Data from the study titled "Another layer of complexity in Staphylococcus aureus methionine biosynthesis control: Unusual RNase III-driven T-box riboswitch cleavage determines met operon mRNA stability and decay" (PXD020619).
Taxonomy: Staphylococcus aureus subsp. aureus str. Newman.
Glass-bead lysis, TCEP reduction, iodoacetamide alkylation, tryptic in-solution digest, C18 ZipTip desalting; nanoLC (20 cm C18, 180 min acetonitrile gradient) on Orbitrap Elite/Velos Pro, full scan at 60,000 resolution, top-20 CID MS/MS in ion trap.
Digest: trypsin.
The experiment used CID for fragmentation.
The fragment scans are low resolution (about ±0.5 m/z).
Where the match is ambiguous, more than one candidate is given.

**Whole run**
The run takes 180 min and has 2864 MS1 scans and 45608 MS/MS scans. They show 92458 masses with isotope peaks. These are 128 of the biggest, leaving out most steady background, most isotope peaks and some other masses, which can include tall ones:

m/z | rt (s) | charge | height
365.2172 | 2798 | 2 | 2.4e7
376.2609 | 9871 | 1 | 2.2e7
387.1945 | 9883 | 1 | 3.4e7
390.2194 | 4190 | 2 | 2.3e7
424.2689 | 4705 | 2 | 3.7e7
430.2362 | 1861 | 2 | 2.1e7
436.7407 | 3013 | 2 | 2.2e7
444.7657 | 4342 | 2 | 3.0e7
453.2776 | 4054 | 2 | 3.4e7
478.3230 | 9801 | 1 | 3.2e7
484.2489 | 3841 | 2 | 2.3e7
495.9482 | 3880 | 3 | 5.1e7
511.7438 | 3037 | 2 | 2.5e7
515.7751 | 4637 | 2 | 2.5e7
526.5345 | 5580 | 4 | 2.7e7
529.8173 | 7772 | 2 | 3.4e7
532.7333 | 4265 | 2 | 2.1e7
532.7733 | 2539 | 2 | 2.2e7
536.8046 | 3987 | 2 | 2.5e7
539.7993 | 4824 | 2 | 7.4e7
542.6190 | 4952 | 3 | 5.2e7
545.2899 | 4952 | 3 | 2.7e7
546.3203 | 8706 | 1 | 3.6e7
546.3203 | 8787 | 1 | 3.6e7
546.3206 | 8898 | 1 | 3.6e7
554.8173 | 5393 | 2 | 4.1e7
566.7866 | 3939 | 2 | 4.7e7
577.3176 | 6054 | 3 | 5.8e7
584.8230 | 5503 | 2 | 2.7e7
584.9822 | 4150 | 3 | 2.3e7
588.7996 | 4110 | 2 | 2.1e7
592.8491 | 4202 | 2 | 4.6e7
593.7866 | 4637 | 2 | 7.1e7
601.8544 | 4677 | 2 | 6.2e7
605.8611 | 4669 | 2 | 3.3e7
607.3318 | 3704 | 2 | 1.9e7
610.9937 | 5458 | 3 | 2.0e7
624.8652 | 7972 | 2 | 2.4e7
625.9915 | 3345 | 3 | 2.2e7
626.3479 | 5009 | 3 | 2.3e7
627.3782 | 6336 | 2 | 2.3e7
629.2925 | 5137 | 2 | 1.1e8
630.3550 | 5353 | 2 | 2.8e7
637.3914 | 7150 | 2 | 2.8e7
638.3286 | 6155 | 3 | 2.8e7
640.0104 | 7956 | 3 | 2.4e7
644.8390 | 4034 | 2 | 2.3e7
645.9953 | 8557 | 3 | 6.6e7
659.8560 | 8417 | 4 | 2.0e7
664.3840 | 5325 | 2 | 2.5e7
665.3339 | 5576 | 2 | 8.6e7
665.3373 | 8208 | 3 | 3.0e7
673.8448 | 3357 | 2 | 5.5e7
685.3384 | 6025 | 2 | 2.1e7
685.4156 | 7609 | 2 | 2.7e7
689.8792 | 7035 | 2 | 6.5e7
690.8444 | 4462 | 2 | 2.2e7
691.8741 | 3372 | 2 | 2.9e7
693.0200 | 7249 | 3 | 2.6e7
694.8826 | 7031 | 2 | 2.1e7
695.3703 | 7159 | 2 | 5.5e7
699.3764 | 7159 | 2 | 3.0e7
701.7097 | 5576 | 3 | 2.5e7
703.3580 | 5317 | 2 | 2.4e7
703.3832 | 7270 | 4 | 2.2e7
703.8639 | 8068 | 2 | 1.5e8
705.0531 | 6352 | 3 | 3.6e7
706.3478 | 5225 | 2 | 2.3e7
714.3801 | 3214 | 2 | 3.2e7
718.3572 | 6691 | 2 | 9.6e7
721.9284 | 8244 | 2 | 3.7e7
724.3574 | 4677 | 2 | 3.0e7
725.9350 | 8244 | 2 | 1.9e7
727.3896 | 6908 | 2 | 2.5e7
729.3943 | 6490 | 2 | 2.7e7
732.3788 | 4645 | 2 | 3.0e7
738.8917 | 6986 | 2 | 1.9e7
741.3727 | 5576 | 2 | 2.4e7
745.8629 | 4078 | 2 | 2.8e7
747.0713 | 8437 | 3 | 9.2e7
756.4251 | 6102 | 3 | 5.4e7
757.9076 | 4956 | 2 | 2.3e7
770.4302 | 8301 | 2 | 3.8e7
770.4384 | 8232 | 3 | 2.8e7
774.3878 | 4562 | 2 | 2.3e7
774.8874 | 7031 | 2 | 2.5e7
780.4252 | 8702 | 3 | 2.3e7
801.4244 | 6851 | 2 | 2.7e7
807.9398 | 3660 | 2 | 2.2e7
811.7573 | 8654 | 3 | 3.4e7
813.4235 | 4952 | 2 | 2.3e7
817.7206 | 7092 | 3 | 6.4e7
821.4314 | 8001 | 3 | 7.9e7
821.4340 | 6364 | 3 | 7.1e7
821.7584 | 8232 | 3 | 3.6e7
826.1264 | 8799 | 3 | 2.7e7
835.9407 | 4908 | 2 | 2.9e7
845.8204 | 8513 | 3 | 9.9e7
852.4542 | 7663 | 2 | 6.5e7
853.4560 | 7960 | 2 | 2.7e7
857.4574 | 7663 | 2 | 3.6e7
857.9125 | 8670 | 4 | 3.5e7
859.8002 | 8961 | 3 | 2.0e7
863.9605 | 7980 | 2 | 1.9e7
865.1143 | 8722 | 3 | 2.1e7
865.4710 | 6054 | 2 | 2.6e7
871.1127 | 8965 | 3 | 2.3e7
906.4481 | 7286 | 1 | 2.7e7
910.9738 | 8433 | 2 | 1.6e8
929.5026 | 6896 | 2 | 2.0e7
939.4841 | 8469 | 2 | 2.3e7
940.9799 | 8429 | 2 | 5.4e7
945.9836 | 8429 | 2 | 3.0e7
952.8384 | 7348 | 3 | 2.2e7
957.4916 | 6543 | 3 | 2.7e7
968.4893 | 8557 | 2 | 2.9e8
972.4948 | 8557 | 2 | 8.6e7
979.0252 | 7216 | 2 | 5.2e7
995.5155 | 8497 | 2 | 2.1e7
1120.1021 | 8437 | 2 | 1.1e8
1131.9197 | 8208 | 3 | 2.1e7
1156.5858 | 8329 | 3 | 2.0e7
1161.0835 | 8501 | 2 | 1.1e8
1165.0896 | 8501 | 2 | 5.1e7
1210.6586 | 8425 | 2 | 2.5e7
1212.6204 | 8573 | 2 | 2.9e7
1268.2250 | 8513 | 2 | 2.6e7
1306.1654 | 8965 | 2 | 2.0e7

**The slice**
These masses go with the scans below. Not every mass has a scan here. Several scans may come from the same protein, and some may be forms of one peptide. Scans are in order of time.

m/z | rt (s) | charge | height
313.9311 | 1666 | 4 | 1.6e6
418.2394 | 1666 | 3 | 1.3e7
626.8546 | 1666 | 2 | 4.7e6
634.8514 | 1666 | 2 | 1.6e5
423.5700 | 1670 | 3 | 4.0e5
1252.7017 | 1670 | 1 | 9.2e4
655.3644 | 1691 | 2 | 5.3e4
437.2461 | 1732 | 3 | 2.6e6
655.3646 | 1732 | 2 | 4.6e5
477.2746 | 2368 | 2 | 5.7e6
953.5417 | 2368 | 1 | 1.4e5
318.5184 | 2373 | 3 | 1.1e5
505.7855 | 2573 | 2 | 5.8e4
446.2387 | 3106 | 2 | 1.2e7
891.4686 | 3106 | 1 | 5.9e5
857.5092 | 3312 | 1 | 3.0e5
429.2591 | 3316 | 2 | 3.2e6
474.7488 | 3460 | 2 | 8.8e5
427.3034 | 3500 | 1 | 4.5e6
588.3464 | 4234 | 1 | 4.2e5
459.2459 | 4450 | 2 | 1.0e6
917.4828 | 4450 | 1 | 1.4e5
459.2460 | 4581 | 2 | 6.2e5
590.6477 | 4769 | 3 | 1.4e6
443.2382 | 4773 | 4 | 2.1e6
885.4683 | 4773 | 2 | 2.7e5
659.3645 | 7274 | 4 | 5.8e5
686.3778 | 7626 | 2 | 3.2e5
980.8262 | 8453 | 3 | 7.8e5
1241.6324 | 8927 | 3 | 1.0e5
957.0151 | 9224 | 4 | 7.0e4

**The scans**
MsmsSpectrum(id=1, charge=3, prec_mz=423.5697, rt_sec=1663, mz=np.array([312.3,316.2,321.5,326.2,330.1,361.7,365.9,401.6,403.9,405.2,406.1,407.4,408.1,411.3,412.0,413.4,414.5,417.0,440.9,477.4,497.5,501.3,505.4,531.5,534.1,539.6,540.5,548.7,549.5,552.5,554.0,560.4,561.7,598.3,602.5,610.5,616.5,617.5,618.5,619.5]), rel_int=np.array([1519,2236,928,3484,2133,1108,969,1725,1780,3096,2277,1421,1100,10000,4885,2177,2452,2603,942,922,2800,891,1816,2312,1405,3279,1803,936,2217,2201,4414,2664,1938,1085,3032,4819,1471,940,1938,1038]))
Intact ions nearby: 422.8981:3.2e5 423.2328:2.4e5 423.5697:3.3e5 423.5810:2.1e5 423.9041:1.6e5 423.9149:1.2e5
Call: GNKDHVASSLIK
Match probability: 0.98
Source protein: a variant or close relative of 5-methyltetrahydropteroyltriglutamate--homocysteine methyltransferase (metE, A6QE38)
Peaks accounted for: y_6+ 618.5; y_10++ 549.5; b_6++ 326.2; b_7++ 361.7; b_8++ 405.2; b_10++ 505.4; y_6+ 13C 619.5

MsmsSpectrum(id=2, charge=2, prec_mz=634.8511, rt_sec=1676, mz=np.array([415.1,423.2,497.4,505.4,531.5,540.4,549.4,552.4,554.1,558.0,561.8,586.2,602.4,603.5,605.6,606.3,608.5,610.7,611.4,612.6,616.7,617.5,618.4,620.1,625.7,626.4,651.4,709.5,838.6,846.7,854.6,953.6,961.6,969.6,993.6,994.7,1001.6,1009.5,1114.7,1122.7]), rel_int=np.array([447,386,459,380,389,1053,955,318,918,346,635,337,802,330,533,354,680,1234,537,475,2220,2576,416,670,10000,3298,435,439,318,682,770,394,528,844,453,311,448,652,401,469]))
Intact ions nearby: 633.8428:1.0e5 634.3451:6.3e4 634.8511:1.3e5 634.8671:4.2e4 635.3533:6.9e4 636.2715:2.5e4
Call: GNKDHVASSLIK
Match probability: 0.99
Source protein: a variant or close relative of 5-methyltetrahydropteroyltriglutamate--homocysteine methyltransferase (metE, A6QE38)
Peaks accounted for: y_8+ 854.6; y_9+ 969.6; y_10++ 549.4; b_4+ 415.1; b_5+ 552.4; b_6+ 651.4; b_10+ 1009.5; b_11+ 1122.7; y_10-H2O++ 540.4; prec-H2O++ 625.7

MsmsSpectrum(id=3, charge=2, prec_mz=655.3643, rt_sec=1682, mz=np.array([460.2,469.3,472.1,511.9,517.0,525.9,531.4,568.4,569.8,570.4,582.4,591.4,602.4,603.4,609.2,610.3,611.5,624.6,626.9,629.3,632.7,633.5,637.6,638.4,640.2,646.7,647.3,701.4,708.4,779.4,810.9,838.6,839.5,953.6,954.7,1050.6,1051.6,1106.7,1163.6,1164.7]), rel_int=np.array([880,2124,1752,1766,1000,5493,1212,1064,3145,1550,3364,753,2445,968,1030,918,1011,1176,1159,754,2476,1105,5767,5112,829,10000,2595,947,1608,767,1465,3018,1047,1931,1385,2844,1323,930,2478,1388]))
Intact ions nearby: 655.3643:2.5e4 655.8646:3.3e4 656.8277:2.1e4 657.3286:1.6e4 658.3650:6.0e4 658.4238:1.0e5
Call: GNK[Carbamidomethyl]DHVASALIK
Match probability: 0.60
Runners-up: [Carbamidomethyl]-GNKDHVASALIK (0.10)
The site of the modification is ambiguous.
Source protein: 5-methyltetrahydropteroyltriglutamate--homocysteine methyltransferase (metE, A6QE38), if the peptide is right
Peaks accounted for under the best match: y_5+ 531.4; y_6+ 602.4; y_7+ 701.4; y_8+ 838.6; y_9+ 953.6; y_10++ 569.8; y_11++ 626.9; b_4+ 472.1; b_5+ 609.2; b_6+ 708.4; b_7+ 779.4; b_10+ 1050.6; b_10++ 525.9; b_11+ 1163.6; b_11++ 582.4; b_5-H2O+ 591.4; prec-H2O++ 646.7; y_6+ 13C 603.4; y_8+ 13C 839.5; y_9+ 13C 954.7; b_10+ 13C 1051.6; b_11+ 13C 1164.7

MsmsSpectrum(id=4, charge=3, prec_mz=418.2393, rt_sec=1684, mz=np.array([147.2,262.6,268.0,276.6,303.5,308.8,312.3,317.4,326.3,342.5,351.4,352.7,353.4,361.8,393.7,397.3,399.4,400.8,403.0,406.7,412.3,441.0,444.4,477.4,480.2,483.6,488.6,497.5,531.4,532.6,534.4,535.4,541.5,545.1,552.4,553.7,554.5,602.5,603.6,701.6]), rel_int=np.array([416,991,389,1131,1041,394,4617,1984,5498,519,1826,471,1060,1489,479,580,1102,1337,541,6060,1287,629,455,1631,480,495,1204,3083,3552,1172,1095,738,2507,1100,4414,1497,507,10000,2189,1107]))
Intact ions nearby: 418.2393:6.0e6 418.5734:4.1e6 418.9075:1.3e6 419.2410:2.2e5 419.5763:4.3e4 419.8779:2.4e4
Call: GNKDHVASALIK
Match probability: 0.99
Source protein: 5-methyltetrahydropteroyltriglutamate--homocysteine methyltransferase (metE, A6QE38)
Peaks accounted for: y_1+ 147.2; y_4+ 444.4; y_5+ 531.4; y_6+ 602.5; y_7+ 701.6; y_7++ 351.4; y_9++ 477.4; y_10++ 541.5; y_11+++ 399.4; b_5+ 552.4; b_5++ 276.6; b_6++ 326.3; b_7++ 361.8; b_9++ 441.0; b_10++ 497.5; y_7-H2O++ 342.5; b_4-H2O+ 397.3; b_5-H2O+ 534.4; b_6-H2O++ 317.4; b_10-H2O++ 488.6; b_11-H2O++ 545.1; prec-H2O+++ 412.3; y_6+ 13C 603.6

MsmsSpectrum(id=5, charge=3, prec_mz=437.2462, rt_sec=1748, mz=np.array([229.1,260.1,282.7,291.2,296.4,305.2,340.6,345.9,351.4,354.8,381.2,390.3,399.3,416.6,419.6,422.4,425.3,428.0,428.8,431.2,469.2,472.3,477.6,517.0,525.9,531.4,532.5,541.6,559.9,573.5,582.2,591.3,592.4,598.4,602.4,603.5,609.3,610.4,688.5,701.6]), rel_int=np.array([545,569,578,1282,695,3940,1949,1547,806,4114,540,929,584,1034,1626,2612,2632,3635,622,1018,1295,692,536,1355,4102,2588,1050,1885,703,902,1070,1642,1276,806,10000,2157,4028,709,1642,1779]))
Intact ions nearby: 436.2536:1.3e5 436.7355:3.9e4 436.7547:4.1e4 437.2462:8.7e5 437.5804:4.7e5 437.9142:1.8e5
Against scan 4, the neutral mass is about 57.02 Da heavier. Recurring here: that scan's y_5+, y_6+, y_7+, y_7++, y_9++, y_10++ and y_11+++. Moved by the same mass, divided by the ion's charge: scan 4's b_5+ to 609.3, b_5++ to 305.2, b_6++ to 354.8, b_7++ to 390.3, b_9++ to 469.2.
Call: [Carbamidomethyl]-GNKDHVASALIK
Match probability: 0.90
Source protein: 5-methyltetrahydropteroyltriglutamate--homocysteine methyltransferase (metE, A6QE38)
Peaks accounted for: y_2+ 260.1; y_5+ 531.4; y_6+ 602.4; y_7+ 701.6; y_7++ 351.4; y_9++ 477.6; y_10++ 541.6; y_11++ 598.4; y_11+++ 399.3; b_2+ 229.1; b_4+ 472.3; b_5+ 609.3; b_5++ 305.2; b_6++ 354.8; b_7++ 390.3; b_9++ 469.2; b_10++ 525.9; b_5-H2O+ 591.3; b_6-H2O++ 345.9; b_7-H2O++ 381.2; b_10-H2O++ 517.0; b_11-H2O++ 573.5; y_5+ 13C 532.5; y_6+ 13C 603.5; b_5+ 13C 610.4

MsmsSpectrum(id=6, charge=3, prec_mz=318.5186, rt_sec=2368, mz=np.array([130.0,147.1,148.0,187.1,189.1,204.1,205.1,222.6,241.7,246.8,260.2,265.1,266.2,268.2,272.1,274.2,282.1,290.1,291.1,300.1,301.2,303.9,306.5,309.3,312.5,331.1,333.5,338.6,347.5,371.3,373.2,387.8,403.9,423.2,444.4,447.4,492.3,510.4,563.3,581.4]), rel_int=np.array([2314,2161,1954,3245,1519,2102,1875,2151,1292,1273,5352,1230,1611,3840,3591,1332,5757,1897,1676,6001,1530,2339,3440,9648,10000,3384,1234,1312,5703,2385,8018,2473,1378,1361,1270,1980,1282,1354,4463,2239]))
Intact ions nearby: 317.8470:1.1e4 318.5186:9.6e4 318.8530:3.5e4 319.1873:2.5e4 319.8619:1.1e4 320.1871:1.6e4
Relative to scan 4, the neutral mass is about 299.16 Da lighter. Recurring here: scan 4's y_1+ and y_4+. Moved by the same mass, divided by the ion's charge: scan 4's b_10++ to 347.5 (b_7++ here).
Call: DHVASALIK
Match probability: 0.99
Source protein: 5-methyltetrahydropteroyltriglutamate--homocysteine methyltransferase (metE, A6QE38)
Peaks accounted for: y_1+ 147.1; y_2+ 260.2; y_3+ 373.2; y_3++ 187.1; y_4+ 444.4; y_4++ 222.6; y_5++ 266.2; b_4+ 423.2; b_5+ 510.4; b_6+ 581.4; b_7++ 347.5; b_5-H2O++ 246.8

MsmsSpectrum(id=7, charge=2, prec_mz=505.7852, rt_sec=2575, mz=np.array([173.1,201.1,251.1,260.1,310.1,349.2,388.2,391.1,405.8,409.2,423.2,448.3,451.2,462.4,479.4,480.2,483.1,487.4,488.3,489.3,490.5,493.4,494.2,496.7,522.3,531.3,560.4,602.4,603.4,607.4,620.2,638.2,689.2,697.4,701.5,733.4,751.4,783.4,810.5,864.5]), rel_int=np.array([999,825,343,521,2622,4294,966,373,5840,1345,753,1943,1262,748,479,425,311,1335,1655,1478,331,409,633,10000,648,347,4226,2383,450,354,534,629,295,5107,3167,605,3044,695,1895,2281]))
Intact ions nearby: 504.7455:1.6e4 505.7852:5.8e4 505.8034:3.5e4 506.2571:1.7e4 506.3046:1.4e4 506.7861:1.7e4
Compared with scan 6, this peptide measures about 57.02 Da heavier. Recurring here: that scan's y_2+. Moved by the same mass: that scan's b_4+ to 480.2, b_6+ to 638.2.
Call: DH[Carbamidomethyl]VASALIK
Match probability: 0.60
Runners-up: [Carbamidomethyl]-DHVASALIK (0.15)
The site of the modification is ambiguous.
Source protein: 5-methyltetrahydropteroyltriglutamate--homocysteine methyltransferase (metE, A6QE38), if the peptide is right
Peaks accounted for under the best match: y_2+ 260.1; y_5+ 531.3; y_6+ 602.4; y_7+ 701.5; y_8++ 448.3; b_2+ 310.1; b_3+ 409.2; b_4+ 480.2; b_6+ 638.2; b_7+ 751.4; b_8+ 864.5; b_3-H2O+ 391.1; b_7-H2O+ 733.4; prec-H2O++ 496.7; y_6+ 13C 603.4

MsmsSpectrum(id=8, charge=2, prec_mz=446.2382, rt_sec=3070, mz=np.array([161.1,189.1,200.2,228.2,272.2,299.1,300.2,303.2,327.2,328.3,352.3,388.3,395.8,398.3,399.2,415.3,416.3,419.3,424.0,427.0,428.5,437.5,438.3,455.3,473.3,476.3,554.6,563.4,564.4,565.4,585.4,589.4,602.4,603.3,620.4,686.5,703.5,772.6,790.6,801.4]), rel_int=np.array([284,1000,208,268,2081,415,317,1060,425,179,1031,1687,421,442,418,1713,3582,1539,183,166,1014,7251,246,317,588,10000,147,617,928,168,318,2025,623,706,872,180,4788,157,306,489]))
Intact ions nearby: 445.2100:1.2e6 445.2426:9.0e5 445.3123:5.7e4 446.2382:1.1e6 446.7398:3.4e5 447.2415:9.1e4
Call: TSNLGFPR
Match probability: 0.99
Source protein: 5-methyltetrahydropteroyltriglutamate--homocysteine methyltransferase (metE, A6QE38)
Peaks accounted for: y_2+ 272.2; y_3+ 419.3; y_4+ 476.3; y_5+ 589.4; y_6+ 703.5; y_6++ 352.3; y_7+ 790.6; y_7++ 395.8; b_2+ 189.1; b_3+ 303.2; b_4+ 416.3; b_5+ 473.3; b_6+ 620.4; y_6-NH3+ 686.5; b_4-H2O+ 398.3; b_5-H2O+ 455.3; b_6-H2O+ 602.4; b_6-NH3+ 603.3; a_2+ 161.1; a_4+ 388.3; prec-H2O++ 437.5

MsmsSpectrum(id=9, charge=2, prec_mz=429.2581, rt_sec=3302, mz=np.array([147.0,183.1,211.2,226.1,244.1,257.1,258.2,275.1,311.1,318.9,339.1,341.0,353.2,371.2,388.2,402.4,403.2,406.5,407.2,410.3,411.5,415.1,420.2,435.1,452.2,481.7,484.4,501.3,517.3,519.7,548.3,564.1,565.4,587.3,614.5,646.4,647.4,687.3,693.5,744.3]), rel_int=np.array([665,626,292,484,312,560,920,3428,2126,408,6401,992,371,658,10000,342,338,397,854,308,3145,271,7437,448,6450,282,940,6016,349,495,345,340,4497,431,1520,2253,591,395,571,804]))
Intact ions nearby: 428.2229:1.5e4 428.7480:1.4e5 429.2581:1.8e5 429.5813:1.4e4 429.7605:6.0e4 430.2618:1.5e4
Call: ENLLLQK
Match probability: 0.99
Source protein: 5-methyltetrahydropteroyltriglutamate--homocysteine methyltransferase (metE, A6QE38)
Peaks accounted for: y_1+ 147.0; y_2+ 275.1; y_3+ 388.2; y_4+ 501.3; y_5+ 614.5; b_2+ 244.1; y_2-H2O+ 257.1; y_2-NH3+ 258.2; y_3-NH3+ 371.2; b_2-H2O+ 226.1; b_3-H2O+ 339.1; b_4-H2O+ 452.2; b_5-H2O+ 565.4; b_6-H2O+ 693.5; prec-H2O++ 420.2

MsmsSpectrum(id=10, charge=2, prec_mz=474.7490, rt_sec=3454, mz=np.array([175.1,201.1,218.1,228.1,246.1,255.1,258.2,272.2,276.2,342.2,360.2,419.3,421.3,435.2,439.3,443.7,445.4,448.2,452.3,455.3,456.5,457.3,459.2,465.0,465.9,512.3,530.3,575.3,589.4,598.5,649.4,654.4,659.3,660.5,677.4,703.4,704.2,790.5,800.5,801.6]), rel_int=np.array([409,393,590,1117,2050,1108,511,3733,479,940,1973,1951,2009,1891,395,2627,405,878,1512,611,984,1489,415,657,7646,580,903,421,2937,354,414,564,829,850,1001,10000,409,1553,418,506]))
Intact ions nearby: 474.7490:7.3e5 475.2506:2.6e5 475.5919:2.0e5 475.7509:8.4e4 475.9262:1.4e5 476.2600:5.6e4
Relative to scan 8, the neutral mass is about 57.02 Da heavier. Shared peaks include that scan's y_2+, y_3+, y_5+, y_6+ and y_7+. Moved by the same mass: that scan's b_2+ to 246.1, b_3+ to 360.2, b_5+ to 530.3, b_6+ to 677.4.
Call: [Carbamidomethyl]-TSNLGFPR
Match probability: 0.85
Source protein: 5-methyltetrahydropteroyltriglutamate--homocysteine methyltransferase (metE, A6QE38)
Peaks accounted for: y_1+ 175.1; y_2+ 272.2; y_3+ 419.3; y_5+ 589.4; y_6+ 703.4; y_7+ 790.5; b_2+ 246.1; b_3+ 360.2; b_5+ 530.3; b_6+ 677.4; y_2-NH3+ 255.1; y_4-NH3+ 459.2; b_2-H2O+ 228.1; b_3-H2O+ 342.2; b_4-H2O+ 455.3; b_5-H2O+ 512.3; b_6-H2O+ 659.3; a_2+ 218.1; a_6+ 649.4; prec-H2O++ 465.9

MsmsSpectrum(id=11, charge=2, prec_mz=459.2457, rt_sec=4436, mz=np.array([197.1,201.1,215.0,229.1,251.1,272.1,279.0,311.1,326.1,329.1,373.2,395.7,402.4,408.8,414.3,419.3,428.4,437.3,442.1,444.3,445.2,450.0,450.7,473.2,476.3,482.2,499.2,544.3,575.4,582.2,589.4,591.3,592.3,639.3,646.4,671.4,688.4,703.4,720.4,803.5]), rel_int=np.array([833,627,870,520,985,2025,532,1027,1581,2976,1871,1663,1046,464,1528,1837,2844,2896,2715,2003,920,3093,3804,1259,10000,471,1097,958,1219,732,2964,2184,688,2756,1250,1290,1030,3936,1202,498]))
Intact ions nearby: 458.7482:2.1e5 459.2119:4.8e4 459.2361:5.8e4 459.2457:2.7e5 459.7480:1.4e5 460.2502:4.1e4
Against scan 8, the neutral mass is about 26.01 Da heavier. Recurring here: scan 8's y_2+, y_3+, y_4+, y_5+, y_6+ and y_7++. Moved by the same mass: scan 8's b_2+ to 215.0, b_3+ to 329.1, b_4+ to 442.1, b_5+ to 499.2, b_6+ to 646.4.
Call: [Delta:H(2)C(2)]-TSNLGFPR
Match probability: 0.85
Source protein: 5-methyltetrahydropteroyltriglutamate--homocysteine methyltransferase (metE, A6QE38)
Peaks accounted for: y_2+ 272.1; y_3+ 419.3; y_4+ 476.3; y_5+ 589.4; y_6+ 703.4; y_7++ 395.7; b_2+ 215.0; b_3+ 329.1; b_4+ 442.1; b_5+ 499.2; b_6+ 646.4; b_2-H2O+ 197.1; b_3-H2O+ 311.1; b_5-NH3+ 482.2; a_4+ 414.3; prec-H2O++ 450.0

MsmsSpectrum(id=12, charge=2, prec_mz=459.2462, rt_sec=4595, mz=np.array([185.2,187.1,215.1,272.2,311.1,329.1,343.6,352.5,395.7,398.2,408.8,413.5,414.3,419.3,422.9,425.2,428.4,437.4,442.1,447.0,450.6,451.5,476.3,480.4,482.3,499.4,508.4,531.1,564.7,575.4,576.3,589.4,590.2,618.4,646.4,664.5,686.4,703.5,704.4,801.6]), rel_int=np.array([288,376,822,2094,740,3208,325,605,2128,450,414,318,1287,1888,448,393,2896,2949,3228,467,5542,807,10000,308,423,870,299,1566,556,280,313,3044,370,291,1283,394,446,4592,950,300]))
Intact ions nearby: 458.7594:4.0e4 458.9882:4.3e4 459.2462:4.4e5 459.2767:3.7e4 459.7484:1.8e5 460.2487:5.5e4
The same precursor as scan 11, but 3 min later. Shared peaks include that scan's b_5+, b_6+, y_2+, y_3+, y_4+, y_5+, y_6+ and y_7++.
Call: [Delta:H(2)C(2)]-TSNLGFPR
Match probability: 0.75
Source protein: 5-methyltetrahydropteroyltriglutamate--homocysteine methyltransferase (metE, A6QE38), if the peptide is right
Peaks accounted for: y_2+ 272.2; y_3+ 419.3; y_4+ 476.3; y_5+ 589.4; y_6+ 703.5; y_7++ 395.7; b_2+ 215.1; b_3+ 329.1; b_5+ 499.4; b_6+ 646.4; y_6-NH3+ 686.4; b_4-NH3+ 425.2; b_5-NH3+ 482.3; a_2+ 187.1; a_6+ 618.4; prec-H2O++ 450.6; y_5+ 13C 590.2; y_6+ 13C 704.4

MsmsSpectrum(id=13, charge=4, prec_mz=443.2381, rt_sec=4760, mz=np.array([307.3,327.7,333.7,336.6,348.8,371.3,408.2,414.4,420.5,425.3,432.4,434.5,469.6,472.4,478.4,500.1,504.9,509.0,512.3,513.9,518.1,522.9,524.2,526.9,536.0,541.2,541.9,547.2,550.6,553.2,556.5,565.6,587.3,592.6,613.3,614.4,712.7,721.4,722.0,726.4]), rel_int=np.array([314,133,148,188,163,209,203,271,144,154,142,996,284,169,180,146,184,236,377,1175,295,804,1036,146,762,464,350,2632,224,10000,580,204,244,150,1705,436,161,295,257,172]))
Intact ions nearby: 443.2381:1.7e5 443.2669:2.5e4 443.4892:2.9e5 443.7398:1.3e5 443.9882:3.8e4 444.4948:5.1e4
Call: ISKEELDQTLTDLHK
Match probability: 0.99
Source protein: 5-methyltetrahydropteroyltriglutamate--homocysteine methyltransferase (metE, A6QE38)
Peaks accounted for: y_4+ 512.3; y_5+ 613.3; y_5++ 307.3; y_7++ 414.4; y_9++ 536.0; y_12++ 721.4; y_13+++ 524.2; y_14+++ 553.2; b_5+ 587.3; b_7++ 408.2; b_9++ 522.9; y_14-H2O+++ 547.2; b_9-H2O++ 513.9; y_5+ 13C 614.4

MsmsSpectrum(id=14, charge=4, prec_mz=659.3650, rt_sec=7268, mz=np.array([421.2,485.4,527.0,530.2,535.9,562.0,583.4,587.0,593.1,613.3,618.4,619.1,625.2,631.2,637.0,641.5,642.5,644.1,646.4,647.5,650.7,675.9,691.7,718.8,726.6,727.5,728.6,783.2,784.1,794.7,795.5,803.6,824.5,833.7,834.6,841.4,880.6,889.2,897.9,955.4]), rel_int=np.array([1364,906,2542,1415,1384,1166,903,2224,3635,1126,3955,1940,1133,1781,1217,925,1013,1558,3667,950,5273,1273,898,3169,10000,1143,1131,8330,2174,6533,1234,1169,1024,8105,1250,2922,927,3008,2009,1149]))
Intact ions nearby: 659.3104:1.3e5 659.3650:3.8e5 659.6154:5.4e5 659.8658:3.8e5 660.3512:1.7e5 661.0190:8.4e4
Call: [Delta:H(2)C(2)]-ISKEELDQTLTDLHKENLLLQK
Match probability: 0.65
Source protein: 5-methyltetrahydropteroyltriglutamate--homocysteine methyltransferase (metE, A6QE38), if the peptide is right
Peaks accounted for: y_9++ 562.0; y_10++ 618.4; y_11++ 675.9; y_12++ 726.6; y_13++ 783.2; y_14++ 833.7; y_15++ 897.9; y_16++ 955.4; b_5+ 613.3; b_7+ 841.4; b_7++ 421.2; b_8++ 485.4; b_9++ 535.9; b_15-H2O++ 880.6

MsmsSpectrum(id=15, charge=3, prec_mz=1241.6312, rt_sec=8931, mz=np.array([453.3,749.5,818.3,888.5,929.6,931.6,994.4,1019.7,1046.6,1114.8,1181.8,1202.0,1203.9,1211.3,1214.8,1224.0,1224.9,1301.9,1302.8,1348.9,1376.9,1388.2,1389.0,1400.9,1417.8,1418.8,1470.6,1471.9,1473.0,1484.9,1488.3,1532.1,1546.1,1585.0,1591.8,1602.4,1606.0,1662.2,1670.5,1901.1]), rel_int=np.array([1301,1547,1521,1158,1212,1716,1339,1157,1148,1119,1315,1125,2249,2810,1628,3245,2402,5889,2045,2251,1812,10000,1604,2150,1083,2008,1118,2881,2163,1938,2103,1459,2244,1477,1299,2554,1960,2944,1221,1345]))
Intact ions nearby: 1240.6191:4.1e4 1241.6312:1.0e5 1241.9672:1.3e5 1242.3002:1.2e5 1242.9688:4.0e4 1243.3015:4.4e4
Call: [Carbamidomethyl]-YYHLDSIPVGDFSLYDHILDTSLLFNIIPER
Match probability: 0.35
Source protein: 5-methyltetrahydropteroyltriglutamate--homocysteine methyltransferase (metE, A6QE38), if the peptide is right
Peaks accounted for: y_7+ 888.5; y_9+ 1114.8; y_12+ 1417.8; y_20++ 1203.9; y_24++ 1388.2; y_26++ 1488.3; y_29++ 1670.5; b_5+ 749.5; b_8+ 1046.6; b_20++ 1211.3; b_28++ 1662.2; b_6-H2O+ 818.3; b_20-H2O++ 1202.0

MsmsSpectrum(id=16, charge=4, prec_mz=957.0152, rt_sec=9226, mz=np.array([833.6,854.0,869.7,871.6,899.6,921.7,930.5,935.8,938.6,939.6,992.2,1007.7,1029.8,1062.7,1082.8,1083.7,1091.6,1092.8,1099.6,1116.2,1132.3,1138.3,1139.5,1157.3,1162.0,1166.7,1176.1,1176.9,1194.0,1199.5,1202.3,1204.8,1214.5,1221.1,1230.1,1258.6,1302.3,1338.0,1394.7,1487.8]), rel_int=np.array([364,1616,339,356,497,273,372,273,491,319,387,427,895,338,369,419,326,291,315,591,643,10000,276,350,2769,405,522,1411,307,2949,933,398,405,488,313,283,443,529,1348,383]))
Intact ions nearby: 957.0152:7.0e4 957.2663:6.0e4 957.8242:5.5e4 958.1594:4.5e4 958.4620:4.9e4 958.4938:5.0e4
Call: VEIAPEVLSVIASIATSEVEGITGHFAELKETNLEK isolated at M+1
Match probability: 0.80
Runners-up: M[Oxidation]KFKSLITTTLALGVLASTGANFNNNEASAAAKPLDK isolated at M+1 (0.10)
The fragments do not clearly separate these candidates.
Source protein: Uncharacterized protein (NWMN_1430, A0A0H3KGP0), if the peptide is right
Peaks accounted for under the best match: y_20++ 1116.2; y_21++ 1166.7; y_22++ 1202.3; y_24++ 1302.3; y_26++ 1394.7; y_29+++ 1029.8; y_32+++ 1138.3; y_33+++ 1162.0; y_34+++ 1199.5; b_9+ 938.6; b_9+ 13C 939.6

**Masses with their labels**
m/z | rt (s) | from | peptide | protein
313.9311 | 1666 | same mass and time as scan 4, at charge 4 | GNKDHVASALIK | metE
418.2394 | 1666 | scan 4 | GNKDHVASALIK | metE
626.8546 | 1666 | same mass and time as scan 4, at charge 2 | GNKDHVASALIK | metE
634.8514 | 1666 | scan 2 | GNKDHVASSLIK | a variant or close relative of metE
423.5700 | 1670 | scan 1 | GNKDHVASSLIK | a variant or close relative of metE
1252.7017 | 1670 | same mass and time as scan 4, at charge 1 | GNKDHVASALIK | metE
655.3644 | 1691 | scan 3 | GNK[Carbamidomethyl]DHVASALIK (uncertain) | metE, if the peptide is right
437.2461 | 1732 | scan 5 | [Carbamidomethyl]-GNKDHVASALIK | metE
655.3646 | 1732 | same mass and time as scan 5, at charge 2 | [Carbamidomethyl]-GNKDHVASALIK | metE
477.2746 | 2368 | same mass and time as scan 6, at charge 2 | DHVASALIK | metE
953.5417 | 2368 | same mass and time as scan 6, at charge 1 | DHVASALIK | metE
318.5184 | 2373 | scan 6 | DHVASALIK | metE
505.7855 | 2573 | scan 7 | DH[Carbamidomethyl]VASALIK (uncertain) | metE, if the peptide is right
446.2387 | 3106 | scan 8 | TSNLGFPR | metE
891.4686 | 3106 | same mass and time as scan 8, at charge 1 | TSNLGFPR | metE
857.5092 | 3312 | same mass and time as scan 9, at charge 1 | ENLLLQK | metE
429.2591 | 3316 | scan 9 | ENLLLQK | metE
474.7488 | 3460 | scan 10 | [Carbamidomethyl]-TSNLGFPR | metE
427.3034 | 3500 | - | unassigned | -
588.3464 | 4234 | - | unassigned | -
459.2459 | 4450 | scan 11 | [Delta:H(2)C(2)]-TSNLGFPR | metE
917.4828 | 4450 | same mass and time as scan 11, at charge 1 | [Delta:H(2)C(2)]-TSNLGFPR | metE
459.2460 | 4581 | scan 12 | [Delta:H(2)C(2)]-TSNLGFPR (uncertain) | metE, if the peptide is right
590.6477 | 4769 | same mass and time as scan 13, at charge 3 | ISKEELDQTLTDLHK | metE
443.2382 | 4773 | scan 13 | ISKEELDQTLTDLHK | metE
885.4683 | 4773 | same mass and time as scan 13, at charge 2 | ISKEELDQTLTDLHK | metE
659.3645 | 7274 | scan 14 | [Delta:H(2)C(2)]-ISKEELDQTLTDLHKENLLLQK (uncertain) | metE, if the peptide is right
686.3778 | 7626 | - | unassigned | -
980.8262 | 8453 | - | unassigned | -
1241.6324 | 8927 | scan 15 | [Carbamidomethyl]-YYHLDSIPVGDFSLYDHILDTSLLFNIIPER (only a guess) | metE, if the peptide is right
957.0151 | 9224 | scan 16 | VEIAPEVLSVIASIATSEVEGITGHFAELKETNLEK isolated at M+1 (uncertain) | Uncharacterized protein (A0A0H3KGP0), if the peptide is right

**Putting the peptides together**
- Scans 1, 2, 4, 5, 6, 8, 9, 10, 11 and 13: 6 peptides of 5-methyltetrahydropteroyltriglutamate--homocysteine methyltransferase (metE, A6QE38) or of its close relatives. Scans 3, 7, 12, 14 and 15 may belong here too.